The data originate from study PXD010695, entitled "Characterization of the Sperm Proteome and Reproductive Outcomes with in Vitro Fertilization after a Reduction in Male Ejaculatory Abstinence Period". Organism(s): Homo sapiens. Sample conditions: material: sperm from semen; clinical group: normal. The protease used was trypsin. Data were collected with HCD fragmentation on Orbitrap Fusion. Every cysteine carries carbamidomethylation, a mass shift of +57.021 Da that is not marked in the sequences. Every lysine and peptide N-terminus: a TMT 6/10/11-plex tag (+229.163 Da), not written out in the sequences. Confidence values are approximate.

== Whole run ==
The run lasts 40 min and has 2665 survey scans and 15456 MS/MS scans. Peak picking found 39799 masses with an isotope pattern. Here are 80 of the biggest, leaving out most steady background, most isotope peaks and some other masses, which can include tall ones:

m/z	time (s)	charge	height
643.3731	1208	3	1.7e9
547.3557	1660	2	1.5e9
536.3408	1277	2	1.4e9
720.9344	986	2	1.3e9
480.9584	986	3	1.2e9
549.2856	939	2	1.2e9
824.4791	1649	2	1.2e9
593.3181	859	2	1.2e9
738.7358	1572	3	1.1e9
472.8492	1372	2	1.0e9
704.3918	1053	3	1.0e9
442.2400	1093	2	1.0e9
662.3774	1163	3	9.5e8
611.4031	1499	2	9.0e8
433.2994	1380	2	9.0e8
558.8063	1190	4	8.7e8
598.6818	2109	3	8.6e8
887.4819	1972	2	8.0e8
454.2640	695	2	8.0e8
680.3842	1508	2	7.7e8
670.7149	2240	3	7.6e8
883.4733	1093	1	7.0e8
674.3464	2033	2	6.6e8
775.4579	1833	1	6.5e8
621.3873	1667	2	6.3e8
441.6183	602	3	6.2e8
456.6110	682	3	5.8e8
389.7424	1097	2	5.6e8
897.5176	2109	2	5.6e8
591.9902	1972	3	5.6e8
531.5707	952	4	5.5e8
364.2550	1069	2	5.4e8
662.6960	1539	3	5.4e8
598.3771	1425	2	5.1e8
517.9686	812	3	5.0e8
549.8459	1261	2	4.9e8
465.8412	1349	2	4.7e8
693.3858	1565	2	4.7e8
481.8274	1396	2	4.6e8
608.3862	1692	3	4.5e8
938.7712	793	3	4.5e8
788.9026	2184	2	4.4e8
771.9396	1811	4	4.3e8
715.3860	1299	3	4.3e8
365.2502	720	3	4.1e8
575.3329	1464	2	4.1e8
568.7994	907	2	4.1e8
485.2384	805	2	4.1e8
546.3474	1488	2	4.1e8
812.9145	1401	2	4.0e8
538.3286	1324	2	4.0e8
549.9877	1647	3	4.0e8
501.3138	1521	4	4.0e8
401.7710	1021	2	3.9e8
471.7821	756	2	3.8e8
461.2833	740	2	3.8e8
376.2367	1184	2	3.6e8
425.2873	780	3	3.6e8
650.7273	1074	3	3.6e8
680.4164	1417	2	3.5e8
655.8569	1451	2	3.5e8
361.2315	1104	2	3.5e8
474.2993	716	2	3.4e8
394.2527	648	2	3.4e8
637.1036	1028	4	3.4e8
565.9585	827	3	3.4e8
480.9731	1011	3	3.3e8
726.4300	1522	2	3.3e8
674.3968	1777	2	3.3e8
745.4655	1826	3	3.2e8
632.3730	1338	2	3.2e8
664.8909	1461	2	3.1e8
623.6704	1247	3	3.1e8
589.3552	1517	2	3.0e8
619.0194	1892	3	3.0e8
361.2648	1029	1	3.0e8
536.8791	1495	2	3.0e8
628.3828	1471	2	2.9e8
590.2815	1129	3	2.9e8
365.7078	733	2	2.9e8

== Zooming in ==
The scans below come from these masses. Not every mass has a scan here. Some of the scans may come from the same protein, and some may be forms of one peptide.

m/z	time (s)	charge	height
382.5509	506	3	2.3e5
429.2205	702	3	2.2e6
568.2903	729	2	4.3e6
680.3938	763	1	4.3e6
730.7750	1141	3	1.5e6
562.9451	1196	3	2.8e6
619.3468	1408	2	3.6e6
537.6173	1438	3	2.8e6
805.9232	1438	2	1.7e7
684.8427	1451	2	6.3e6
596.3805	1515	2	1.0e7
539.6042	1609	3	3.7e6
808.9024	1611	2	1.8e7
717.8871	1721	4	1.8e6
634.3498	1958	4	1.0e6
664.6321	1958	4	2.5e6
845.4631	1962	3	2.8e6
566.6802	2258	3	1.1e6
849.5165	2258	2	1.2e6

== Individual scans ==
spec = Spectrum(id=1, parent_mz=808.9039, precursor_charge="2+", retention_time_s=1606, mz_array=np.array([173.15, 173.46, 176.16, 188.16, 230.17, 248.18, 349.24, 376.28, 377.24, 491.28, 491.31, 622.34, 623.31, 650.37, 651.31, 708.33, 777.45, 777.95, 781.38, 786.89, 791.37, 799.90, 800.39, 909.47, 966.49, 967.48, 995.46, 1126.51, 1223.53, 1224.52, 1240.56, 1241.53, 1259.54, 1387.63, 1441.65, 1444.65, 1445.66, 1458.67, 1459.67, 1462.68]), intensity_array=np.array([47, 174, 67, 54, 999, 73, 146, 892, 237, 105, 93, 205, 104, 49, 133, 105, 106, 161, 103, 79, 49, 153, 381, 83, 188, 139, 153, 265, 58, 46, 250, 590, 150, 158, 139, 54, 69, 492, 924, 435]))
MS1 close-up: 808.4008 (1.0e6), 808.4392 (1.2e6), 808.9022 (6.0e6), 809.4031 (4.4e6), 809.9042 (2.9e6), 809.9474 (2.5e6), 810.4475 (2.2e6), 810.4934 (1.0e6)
Match: FNCGTWMDK
Chance of being right: 99%
Source protein: Glycogen debranching enzyme (AGL, P35573)
Fragment ions:
230.17 → whole tag
349.24 → a1
376.28 → y1
377.24 → b1
491.28 → b2
491.31 → y2
622.34 → y3
623.31 → a3
651.31 → b3
708.33 → b4
791.37 → b5-H2O
799.90 → prec-H2O²⁺
800.39 → prec-NH3²⁺
909.47 → y5
966.49 → y6
995.46 → b6
1126.51 → b7
1240.56 → y8
1241.53 → b8

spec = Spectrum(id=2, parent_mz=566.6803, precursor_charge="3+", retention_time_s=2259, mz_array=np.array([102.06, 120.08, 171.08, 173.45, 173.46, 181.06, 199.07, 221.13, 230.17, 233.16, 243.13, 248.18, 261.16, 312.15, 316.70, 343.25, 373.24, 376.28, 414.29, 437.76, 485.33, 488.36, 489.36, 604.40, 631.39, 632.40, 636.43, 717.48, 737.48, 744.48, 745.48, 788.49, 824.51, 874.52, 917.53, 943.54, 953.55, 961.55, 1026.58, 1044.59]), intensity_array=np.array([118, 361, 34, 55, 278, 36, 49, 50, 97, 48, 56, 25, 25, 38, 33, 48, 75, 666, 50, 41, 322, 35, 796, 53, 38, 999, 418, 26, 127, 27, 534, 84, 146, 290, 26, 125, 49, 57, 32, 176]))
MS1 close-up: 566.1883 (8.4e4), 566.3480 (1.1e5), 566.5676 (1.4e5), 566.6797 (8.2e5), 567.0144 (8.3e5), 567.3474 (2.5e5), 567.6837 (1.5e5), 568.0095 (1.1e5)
Match: LAAFLESTFLK
Chance of being right: 99%
Source protein: Nuclear receptor-binding protein 2 (NRBP2, Q9NSY0)
Fragment ions:
102.06 → E immonium
120.08 → F immonium
230.17 → whole tag
233.16 → internal-FL-CO
243.13 → internal-LE
261.16 → internal-FL
343.25 → b1
376.28 → y1
414.29 → b2
485.33 → b3
489.36 → y2
604.40 → a4
632.40 → b4
636.43 → y3
717.48 → a5
737.48 → y4
745.48 → b5
824.51 → y5
874.52 → b6
943.54 → b7-H2O
953.55 → y6
961.55 → b7
1044.59 → b8-H2O

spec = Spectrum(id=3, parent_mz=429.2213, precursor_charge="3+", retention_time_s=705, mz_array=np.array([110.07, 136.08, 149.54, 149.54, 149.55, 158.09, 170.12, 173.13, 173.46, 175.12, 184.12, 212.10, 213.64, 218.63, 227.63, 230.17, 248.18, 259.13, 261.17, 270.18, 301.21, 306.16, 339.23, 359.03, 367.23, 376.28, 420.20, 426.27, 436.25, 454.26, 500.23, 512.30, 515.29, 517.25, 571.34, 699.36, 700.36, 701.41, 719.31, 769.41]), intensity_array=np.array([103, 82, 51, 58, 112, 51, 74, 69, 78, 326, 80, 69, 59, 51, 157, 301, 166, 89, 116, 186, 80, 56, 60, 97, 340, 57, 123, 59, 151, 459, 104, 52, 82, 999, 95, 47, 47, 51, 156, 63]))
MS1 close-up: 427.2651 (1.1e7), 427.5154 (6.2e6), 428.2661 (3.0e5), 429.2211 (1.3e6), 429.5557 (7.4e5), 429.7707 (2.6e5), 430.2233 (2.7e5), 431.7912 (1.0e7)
Match: HSLSDPNMR
Chance of being right: 99%
Source protein: Nuclear receptor-binding protein 2 (NRBP2, Q9NSY0)
Fragment ions:
110.07 → H immonium
158.09 → y1-NH3
175.12 → y1
184.12 → b1²⁺
212.10 → internal-PN
218.63 → b2-H2O²⁺
227.63 → b2²⁺
230.17 → whole tag
259.13 → y4²⁺
306.16 → y2
339.23 → a1
367.23 → b1
420.20 → y3
426.27 → a2
436.25 → b2-H2O
454.26 → b2
500.23 → y4-NH3
517.25 → y4
719.31 → y6
769.41 → b5

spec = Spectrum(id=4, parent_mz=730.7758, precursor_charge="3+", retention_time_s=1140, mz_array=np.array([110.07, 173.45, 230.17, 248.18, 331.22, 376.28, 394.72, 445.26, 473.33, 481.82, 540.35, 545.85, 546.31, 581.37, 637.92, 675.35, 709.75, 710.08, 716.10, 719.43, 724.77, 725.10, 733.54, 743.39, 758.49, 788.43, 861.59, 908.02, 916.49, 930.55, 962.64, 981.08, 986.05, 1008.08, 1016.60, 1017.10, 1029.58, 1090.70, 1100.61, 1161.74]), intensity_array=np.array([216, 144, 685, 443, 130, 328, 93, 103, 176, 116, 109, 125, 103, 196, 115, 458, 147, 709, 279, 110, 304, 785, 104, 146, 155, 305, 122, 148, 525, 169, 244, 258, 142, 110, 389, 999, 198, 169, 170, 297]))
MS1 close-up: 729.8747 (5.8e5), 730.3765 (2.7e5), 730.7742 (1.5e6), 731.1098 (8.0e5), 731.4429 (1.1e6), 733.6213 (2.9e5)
Match: TNTELQIAQTQKK
Chance of being right: 99%
Source protein: Dynein regulatory complex protein 9 (IQCG, Q9H095)
Fragment ions:
230.17 → whole tag
331.22 → b1
376.28 → y1
445.26 → b2
481.82 → y4²⁺
545.85 → y5²⁺
546.31 → b3
581.37 → y6²⁺
637.92 → y7²⁺
675.35 → b4
724.77 → prec-H2O³⁺
725.10 → prec-NH3³⁺
733.54 → y2
758.49 → y9²⁺
788.43 → b5
861.59 → y3
908.02 → b12²⁺
916.49 → b6
930.55 → y12²⁺
962.64 → y4
1029.58 → b7
1090.70 → y5
1100.61 → b8
1161.74 → y6

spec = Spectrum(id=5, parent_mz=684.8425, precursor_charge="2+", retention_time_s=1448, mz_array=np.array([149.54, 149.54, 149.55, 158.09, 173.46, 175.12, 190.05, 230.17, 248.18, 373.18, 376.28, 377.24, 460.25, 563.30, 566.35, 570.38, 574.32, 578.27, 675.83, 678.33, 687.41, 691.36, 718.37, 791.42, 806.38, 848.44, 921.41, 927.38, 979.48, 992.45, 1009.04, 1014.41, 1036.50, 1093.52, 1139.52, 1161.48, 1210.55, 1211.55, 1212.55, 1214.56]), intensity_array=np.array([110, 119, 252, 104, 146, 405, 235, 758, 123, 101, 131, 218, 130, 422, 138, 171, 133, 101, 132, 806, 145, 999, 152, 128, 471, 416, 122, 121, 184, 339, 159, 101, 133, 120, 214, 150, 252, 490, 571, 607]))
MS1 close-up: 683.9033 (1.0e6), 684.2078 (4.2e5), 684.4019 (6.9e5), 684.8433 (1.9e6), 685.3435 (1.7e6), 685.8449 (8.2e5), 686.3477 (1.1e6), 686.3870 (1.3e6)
Match: FADDLGMGGTR
Chance of being right: 99%
Source protein: Dynein axonemal heavy chain 3 (DNAH3, Q8TD57)
Fragment ions:
158.09 → y1-NH3
175.12 → y1
230.17 → whole tag
373.18 → y4-NH3
377.24 → b1
563.30 → b3
578.27 → y6
675.83 → prec-H2O²⁺
678.33 → b4
691.36 → y7
791.42 → b5
806.38 → y8
848.44 → b6
921.41 → y9
979.48 → b7
992.45 → y10
1036.50 → b8
1093.52 → b9

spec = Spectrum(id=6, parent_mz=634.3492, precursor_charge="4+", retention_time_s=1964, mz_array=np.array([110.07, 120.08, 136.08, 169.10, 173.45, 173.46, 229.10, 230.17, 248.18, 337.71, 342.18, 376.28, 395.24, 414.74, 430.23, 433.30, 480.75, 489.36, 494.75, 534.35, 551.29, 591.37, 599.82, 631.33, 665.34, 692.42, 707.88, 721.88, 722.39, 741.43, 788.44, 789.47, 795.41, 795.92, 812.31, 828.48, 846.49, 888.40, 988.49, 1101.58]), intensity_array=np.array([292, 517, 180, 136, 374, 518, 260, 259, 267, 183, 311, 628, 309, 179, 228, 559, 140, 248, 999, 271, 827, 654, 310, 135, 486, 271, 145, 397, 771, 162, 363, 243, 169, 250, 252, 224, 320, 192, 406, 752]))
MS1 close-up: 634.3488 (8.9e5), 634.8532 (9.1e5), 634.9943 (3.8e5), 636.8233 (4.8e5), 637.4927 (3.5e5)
Match: TYLDHEIPMLFVGPTGTGK
Chance of being right: 99%
Source protein: Dynein axonemal heavy chain 3 (DNAH3, Q8TD57)
Fragment ions:
110.07 → H immonium
120.08 → F immonium
136.08 → Y immonium
229.10 → internal-PM
230.17 → whole tag
337.71 → y5-H2O²⁺
342.18 → internal-IPM
376.28 → y1
395.24 → y6²⁺
414.74 → y7-H2O²⁺
430.23 → b5²⁺
433.30 → y2
494.75 → b6²⁺
534.35 → y3
551.29 → b7²⁺
591.37 → y4
599.82 → b8²⁺
665.34 → b9²⁺
692.42 → y5
721.88 → b10²⁺
722.39 → b4
789.47 → y6
795.41 → b11²⁺
828.48 → y7-H2O
846.49 → y7
988.49 → b6
1101.58 → b7

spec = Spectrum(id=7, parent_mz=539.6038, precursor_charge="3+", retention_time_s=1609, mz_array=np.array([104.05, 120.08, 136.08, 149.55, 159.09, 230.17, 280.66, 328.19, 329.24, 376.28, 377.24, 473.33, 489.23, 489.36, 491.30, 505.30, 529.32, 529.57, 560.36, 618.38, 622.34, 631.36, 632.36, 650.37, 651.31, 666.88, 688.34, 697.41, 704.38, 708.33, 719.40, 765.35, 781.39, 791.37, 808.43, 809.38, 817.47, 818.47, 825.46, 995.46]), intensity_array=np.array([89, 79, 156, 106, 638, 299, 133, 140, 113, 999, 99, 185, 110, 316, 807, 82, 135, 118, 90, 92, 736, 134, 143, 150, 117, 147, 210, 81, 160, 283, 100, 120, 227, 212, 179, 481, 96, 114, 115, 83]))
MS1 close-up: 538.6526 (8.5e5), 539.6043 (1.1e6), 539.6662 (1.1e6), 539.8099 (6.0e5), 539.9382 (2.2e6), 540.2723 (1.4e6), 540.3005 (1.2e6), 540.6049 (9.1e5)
The same neutral mass as scan 1, at another charge and at about the same time. Recurring here: that scan's b1, b3, b4, b6, y1, y2 and y3.
Match: FNCGTWMDK
Chance of being right: 99%
Source protein: Glycogen debranching enzyme (AGL, P35573)
Fragment ions:
104.05 → M immonium
120.08 → F immonium
159.09 → W immonium
230.17 → whole tag
376.28 → y1
377.24 → b1
491.30 → y2
622.34 → y3
651.31 → b3
708.33 → b4
781.39 → a5
791.37 → b5-H2O
808.43 → y4
809.38 → b5
995.46 → b6

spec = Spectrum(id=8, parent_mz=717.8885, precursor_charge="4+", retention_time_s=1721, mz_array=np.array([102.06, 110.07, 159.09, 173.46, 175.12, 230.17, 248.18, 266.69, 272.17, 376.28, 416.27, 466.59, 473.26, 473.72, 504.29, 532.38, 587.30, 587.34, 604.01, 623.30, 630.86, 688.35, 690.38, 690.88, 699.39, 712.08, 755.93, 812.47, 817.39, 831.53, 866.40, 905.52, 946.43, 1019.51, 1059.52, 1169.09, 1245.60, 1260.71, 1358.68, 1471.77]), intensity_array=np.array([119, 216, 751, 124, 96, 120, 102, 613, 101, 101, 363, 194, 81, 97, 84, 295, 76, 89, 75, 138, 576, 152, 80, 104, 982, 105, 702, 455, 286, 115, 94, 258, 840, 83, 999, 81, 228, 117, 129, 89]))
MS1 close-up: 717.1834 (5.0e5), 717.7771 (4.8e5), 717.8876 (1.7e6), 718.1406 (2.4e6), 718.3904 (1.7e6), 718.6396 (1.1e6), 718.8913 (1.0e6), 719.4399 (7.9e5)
Match: QDNTEELWLLHSNIDAIDKR
Chance of being right: 99%
Source protein: Myotubularin-related protein 9 (MTMR9, Q96QG7)
Fragment ions:
102.06 → E immonium
110.07 → H immonium
159.09 → W immonium
175.12 → y1
230.17 → whole tag
266.69 → y2²⁺
416.27 → y5²⁺
466.59 → y10³⁺
473.26 → b2
504.29 → y11³⁺
532.38 → y2
587.30 → b3
587.34 → y8²⁺
604.01 → y13³⁺
630.86 → y9²⁺
688.35 → b4
690.38 → y10-H2O²⁺
690.88 → y10-NH3²⁺
699.39 → y10²⁺
755.93 → y11²⁺
812.47 → y12²⁺
817.39 → b5
831.53 → y5
905.52 → y13²⁺
946.43 → b6
1019.51 → b15²⁺
1059.52 → b7
1169.09 → b18²⁺
1245.60 → b8
1260.71 → y9
1358.68 → b9
1471.77 → b10

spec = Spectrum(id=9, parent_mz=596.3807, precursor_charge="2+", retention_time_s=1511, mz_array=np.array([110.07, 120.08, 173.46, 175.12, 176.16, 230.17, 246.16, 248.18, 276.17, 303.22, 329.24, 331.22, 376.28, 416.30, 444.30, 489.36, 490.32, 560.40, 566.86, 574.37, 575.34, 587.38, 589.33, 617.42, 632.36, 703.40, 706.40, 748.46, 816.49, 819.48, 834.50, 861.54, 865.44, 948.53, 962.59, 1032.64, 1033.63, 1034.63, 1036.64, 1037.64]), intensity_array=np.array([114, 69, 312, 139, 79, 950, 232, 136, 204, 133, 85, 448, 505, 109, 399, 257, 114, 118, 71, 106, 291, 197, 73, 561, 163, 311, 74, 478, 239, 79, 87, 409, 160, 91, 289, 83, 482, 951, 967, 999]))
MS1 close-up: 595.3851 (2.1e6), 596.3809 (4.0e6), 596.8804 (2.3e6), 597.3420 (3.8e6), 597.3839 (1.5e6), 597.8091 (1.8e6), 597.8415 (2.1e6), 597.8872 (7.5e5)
Match: TLMGALK
Chance of being right: 99%
Source protein: Dynein axonemal heavy chain 3 (DNAH3, Q8TD57)
Fragment ions:
230.17 → whole tag
303.22 → a1
331.22 → b1
376.28 → y1
416.30 → a2
444.30 → b2
489.36 → y2
560.40 → y3
575.34 → b3
587.38 → prec-H2O²⁺
617.42 → y4
632.36 → b4
703.40 → b5
748.46 → y5
816.49 → b6
861.54 → y6
Apparently also in the isolation window: VFETLEAR (2+), giving y1 175.12, y2 246.16, y5 589.33, b4 706.40, b5 819.48, y7 865.44, b6 948.53

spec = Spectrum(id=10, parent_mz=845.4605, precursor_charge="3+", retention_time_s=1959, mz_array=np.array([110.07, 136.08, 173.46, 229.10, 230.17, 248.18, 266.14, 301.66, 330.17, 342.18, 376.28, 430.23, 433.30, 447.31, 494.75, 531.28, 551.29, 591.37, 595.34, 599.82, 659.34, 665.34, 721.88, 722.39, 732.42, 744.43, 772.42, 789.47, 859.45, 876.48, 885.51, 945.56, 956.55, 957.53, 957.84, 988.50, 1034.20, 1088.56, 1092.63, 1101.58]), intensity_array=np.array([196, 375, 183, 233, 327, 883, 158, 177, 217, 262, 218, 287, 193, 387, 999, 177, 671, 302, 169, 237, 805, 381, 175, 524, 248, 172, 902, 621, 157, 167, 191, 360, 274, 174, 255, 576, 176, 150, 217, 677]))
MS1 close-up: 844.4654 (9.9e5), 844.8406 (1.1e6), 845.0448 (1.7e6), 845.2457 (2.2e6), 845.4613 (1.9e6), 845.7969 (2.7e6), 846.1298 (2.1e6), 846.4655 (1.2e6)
The same neutral mass as scan 6, at another charge and at about the same time. Recurring here: that scan's b7²⁺, b8²⁺, b9²⁺, b10²⁺, y1, y2, y4 and y6.
Match: TYLDHEIPMLFVGPTGTGK
Chance of being right: 99%
Source protein: Dynein axonemal heavy chain 3 (DNAH3, Q8TD57)
Fragment ions:
110.07 → H immonium
136.08 → Y immonium
229.10 → internal-PM
230.17 → whole tag
342.18 → internal-IPM
376.28 → y1
430.23 → b5²⁺
433.30 → y2
494.75 → b6²⁺
551.29 → b7²⁺
591.37 → y4
599.82 → b8²⁺
665.34 → b9²⁺
721.88 → b10²⁺
722.39 → b4
789.47 → y6
859.45 → b5
945.56 → y8
988.50 → b6
1092.63 → y9
1101.58 → b7

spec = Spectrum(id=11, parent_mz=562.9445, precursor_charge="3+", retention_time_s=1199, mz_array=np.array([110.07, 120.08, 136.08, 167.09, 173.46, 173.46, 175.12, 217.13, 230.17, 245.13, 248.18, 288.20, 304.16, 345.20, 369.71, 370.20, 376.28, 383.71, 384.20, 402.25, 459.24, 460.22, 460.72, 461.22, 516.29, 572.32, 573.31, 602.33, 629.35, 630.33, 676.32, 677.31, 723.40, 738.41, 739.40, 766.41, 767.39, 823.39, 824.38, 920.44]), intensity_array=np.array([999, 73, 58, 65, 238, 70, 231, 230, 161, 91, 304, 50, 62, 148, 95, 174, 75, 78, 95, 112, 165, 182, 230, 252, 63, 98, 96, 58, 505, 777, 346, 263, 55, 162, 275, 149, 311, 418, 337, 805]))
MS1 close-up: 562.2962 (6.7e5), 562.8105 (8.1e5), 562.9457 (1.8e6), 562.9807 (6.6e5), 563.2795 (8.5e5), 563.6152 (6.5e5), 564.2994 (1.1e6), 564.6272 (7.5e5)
Match: N(+0.98)DLGHPFCNNLR
Chance of being right: 99%
Source protein: Glycogen debranching enzyme (AGL, P35573)
Fragment ions:
110.07 → H immonium
120.08 → F immonium
175.12 → y1
217.13 → internal-PF-CO
230.17 → whole tag
245.13 → internal-PF
288.20 → y2
345.20 → b1
384.20 → b5²⁺
402.25 → y3
460.22 → b2
460.72 → y7²⁺
461.22 → y7²⁺ isotope
516.29 → y4
573.31 → b3
602.33 → a4
630.33 → b4
676.32 → y5
739.40 → a5
767.39 → b5
823.39 → y6
920.44 → y7

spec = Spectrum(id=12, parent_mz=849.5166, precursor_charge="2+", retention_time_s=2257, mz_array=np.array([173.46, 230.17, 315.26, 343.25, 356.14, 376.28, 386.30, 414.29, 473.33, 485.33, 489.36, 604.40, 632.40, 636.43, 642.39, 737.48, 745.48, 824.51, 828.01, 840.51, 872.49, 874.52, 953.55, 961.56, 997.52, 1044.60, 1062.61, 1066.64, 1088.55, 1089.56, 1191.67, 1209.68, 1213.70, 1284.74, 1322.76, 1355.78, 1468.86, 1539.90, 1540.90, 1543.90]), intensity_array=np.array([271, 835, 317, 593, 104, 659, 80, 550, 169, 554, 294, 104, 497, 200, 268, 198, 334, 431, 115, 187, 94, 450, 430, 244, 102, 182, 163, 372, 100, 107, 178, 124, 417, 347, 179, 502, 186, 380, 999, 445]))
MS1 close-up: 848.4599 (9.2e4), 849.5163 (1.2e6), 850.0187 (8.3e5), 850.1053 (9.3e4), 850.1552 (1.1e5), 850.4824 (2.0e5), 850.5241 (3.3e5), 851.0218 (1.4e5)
Same neutral mass as scan 2, at another charge and at about the same time. The peaks in common include scan 2's b6, b7, y1, y2, y3, y4, y5 and y6.
Match: LAAFLESTFLK
Chance of being right: 99%
Source protein: Nuclear receptor-binding protein 2 (NRBP2, Q9NSY0)
Fragment ions:
230.17 → whole tag
315.26 → a1
343.25 → b1
376.28 → y1
386.30 → a2
414.29 → b2
485.33 → b3
489.36 → y2
604.40 → a4
632.40 → b4
636.43 → y3
737.48 → y4
745.48 → b5
824.51 → y5
840.51 → prec-H2O²⁺
874.52 → b6
953.55 → y6
961.56 → b7
1044.60 → b8-H2O
1062.61 → b8
1066.64 → y7
1191.67 → b9-H2O
1209.68 → b9
1213.70 → y8
1284.74 → y9
1322.76 → b10
1355.78 → y10

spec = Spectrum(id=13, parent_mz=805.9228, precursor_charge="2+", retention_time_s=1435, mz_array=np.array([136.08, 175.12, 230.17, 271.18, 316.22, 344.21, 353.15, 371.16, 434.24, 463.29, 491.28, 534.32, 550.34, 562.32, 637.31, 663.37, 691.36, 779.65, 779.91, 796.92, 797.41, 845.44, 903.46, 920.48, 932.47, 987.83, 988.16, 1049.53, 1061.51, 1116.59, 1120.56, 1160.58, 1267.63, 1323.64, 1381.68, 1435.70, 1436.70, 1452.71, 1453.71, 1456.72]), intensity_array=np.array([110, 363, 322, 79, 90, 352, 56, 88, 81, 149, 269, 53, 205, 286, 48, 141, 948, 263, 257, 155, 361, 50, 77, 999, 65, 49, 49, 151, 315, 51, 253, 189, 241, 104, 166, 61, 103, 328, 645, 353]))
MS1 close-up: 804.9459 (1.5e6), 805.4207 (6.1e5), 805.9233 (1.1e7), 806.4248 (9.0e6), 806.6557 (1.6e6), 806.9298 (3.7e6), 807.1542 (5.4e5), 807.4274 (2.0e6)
Match: NFAEPGSEVYLR
Chance of being right: 99%
Source protein: Glycogen debranching enzyme (AGL, P35573)
Fragment ions:
136.08 → Y immonium
175.12 → y1
230.17 → whole tag
271.18 → y2-NH3
316.22 → a1
344.21 → b1
371.16 → internal-EPGS
434.24 → y3-NH3
463.29 → a2
491.28 → b2
534.32 → a3
550.34 → y4
562.32 → b3
663.37 → a4
691.36 → b4
796.92 → prec-H2O²⁺
797.41 → prec-NH3²⁺
845.44 → b6
903.46 → y8-NH3
920.48 → y8
932.47 → b7
1049.53 → y9
1061.51 → b8
1120.56 → y10
1160.58 → b9
1267.63 → y11
1323.64 → b10

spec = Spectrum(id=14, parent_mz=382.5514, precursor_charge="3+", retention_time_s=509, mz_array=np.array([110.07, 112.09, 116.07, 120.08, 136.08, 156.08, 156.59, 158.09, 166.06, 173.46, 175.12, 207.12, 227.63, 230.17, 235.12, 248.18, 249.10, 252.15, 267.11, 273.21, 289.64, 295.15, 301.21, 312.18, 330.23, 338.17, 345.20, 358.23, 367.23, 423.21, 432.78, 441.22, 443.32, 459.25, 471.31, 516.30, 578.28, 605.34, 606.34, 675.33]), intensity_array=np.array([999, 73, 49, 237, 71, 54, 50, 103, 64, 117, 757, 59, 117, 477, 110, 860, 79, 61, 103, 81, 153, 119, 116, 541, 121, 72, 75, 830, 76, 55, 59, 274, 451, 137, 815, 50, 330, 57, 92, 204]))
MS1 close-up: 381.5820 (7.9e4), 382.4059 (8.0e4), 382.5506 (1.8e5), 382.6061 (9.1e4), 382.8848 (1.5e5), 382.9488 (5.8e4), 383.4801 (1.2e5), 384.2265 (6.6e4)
Match: AGIPHEHR
Chance of being right: 99%
Source protein: TBC1 domain family member 2B (TBC1D2B, Q9UPU7)
Fragment ions:
110.07 → H immonium
112.09 → R-NH3 immonium
156.59 → y2²⁺
158.09 → y1-NH3
175.12 → y1
207.12 → internal-PH-CO
230.17 → whole tag
235.12 → internal-PH
249.10 → internal-HE-H2O
267.11 → internal-HE
273.21 → a1
289.64 → y4²⁺
295.15 → y2-NH3
301.21 → b1
312.18 → y2
330.23 → a2
338.17 → y5²⁺
358.23 → b2
423.21 → y3-H2O
441.22 → y3
443.32 → a3
471.31 → b3
578.28 → y4
675.33 → y5

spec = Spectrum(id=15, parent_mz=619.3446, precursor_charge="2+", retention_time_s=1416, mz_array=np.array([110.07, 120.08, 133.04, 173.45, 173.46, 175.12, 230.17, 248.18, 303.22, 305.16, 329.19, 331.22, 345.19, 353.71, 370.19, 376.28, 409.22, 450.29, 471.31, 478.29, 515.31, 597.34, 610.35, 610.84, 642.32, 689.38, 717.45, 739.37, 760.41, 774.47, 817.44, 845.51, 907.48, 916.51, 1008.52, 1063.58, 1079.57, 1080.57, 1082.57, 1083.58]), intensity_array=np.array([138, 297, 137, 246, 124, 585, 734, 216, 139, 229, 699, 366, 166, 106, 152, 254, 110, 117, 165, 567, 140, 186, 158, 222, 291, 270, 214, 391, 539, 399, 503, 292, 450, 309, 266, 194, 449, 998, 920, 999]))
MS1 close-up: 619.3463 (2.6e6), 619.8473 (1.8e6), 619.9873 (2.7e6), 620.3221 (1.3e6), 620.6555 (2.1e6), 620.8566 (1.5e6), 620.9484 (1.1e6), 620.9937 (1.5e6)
Match: TFPNQVFR
Chance of being right: 90%
Source protein: Sperm microtubule inner protein 11 (SPMIP11, A0A1B0GTD5)
Fragment ions:
120.08 → F immonium
175.12 → y1
230.17 → whole tag
303.22 → a1
305.16 → y2-NH3
331.22 → b1
450.29 → a2
478.29 → b2
610.35 → prec-H2O²⁺
610.84 → prec-NH3²⁺
689.38 → b4
760.41 → y6
817.44 → b5
907.48 → y7
916.51 → b6
1063.58 → b7
Apparently also in the isolation window: IQFVGACNPPTDPGR (3+), giving y3 329.19, b2 471.31, y6 642.32, b4 717.45, y7 739.37, b5 774.47, b6 845.51

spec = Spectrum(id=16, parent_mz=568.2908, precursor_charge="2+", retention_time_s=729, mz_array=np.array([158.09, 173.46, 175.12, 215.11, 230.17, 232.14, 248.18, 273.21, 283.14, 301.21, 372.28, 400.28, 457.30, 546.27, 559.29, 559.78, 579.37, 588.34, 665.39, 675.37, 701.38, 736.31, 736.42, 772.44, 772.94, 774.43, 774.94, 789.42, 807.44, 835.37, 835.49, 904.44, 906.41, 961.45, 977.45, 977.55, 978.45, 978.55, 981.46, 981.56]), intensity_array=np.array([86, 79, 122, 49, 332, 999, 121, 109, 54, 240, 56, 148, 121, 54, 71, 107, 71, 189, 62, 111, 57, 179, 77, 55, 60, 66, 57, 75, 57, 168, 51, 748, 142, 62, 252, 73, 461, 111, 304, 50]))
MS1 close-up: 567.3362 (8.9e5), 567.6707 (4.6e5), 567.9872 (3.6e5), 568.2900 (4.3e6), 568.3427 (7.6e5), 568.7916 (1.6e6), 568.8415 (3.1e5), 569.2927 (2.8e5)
Match: AVGMSNDGR
Chance of being right: 99%
Source protein: Serine/threonine-protein kinase WNK1 (WNK1, Q9H4A3)
Fragment ions:
158.09 → y1-NH3
175.12 → y1
215.11 → y2-NH3
230.17 → whole tag
232.14 → y2
273.21 → a1
301.21 → b1
372.28 → a2
400.28 → b2
457.30 → b3
559.29 → prec-H2O²⁺
559.78 → prec-NH3²⁺
588.34 → b4
675.37 → b5
736.31 → y7
789.42 → b6
835.37 → y8
904.44 → b7

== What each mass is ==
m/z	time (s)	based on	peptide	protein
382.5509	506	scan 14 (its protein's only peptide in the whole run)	AGIPHEHR	TBC1D2B (rests on one peptide)
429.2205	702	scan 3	HSLSDPNMR	NRBP2
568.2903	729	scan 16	AVGMSNDGR	WNK1
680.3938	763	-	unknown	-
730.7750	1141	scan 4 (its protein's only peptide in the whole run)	TNTELQIAQTQKK	IQCG (rests on one peptide)
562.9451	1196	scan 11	N(+0.98)DLGHPFCNNLR	AGL
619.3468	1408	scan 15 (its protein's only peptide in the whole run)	TFPNQVFR	SPMIP11 (rests on one peptide)
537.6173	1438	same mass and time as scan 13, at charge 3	NFAEPGSEVYLR	AGL
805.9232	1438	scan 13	NFAEPGSEVYLR	AGL
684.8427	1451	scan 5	FADDLGMGGTR	DNAH3
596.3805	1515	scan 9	TLMGALK	DNAH3
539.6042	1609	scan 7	FNCGTWMDK	AGL
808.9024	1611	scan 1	FNCGTWMDK	AGL
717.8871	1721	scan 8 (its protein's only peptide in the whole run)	QDNTEELWLLHSNIDAIDKR	MTMR9 (rests on one peptide)
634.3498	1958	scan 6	TYLDHEIPMLFVGPTGTGK	DNAH3
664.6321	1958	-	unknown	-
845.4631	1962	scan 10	TYLDHEIPMLFVGPTGTGK	DNAH3
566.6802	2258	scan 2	LAAFLESTFLK	NRBP2
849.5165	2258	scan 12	LAAFLESTFLK	NRBP2

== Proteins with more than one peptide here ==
- Scans 1, 7, 11 and 13: 3 peptides of Glycogen debranching enzyme (AGL, P35573). These scans cover residues 470-481, 950-961 and 1254-1262 of its 1532 residues.
- Scans 2, 3 and 12: 2 peptides of Nuclear receptor-binding protein 2 (NRBP2, Q9NSY0). These scans cover residues 272-280 and 485-495 of its 501 residues.
- Scans 5, 6, 9 and 10: 3 peptides of Dynein axonemal heavy chain 3 (DNAH3, Q8TD57). These scans cover residues 1414-1420, 2062-2080 and 3538-3548 of its 4116 residues.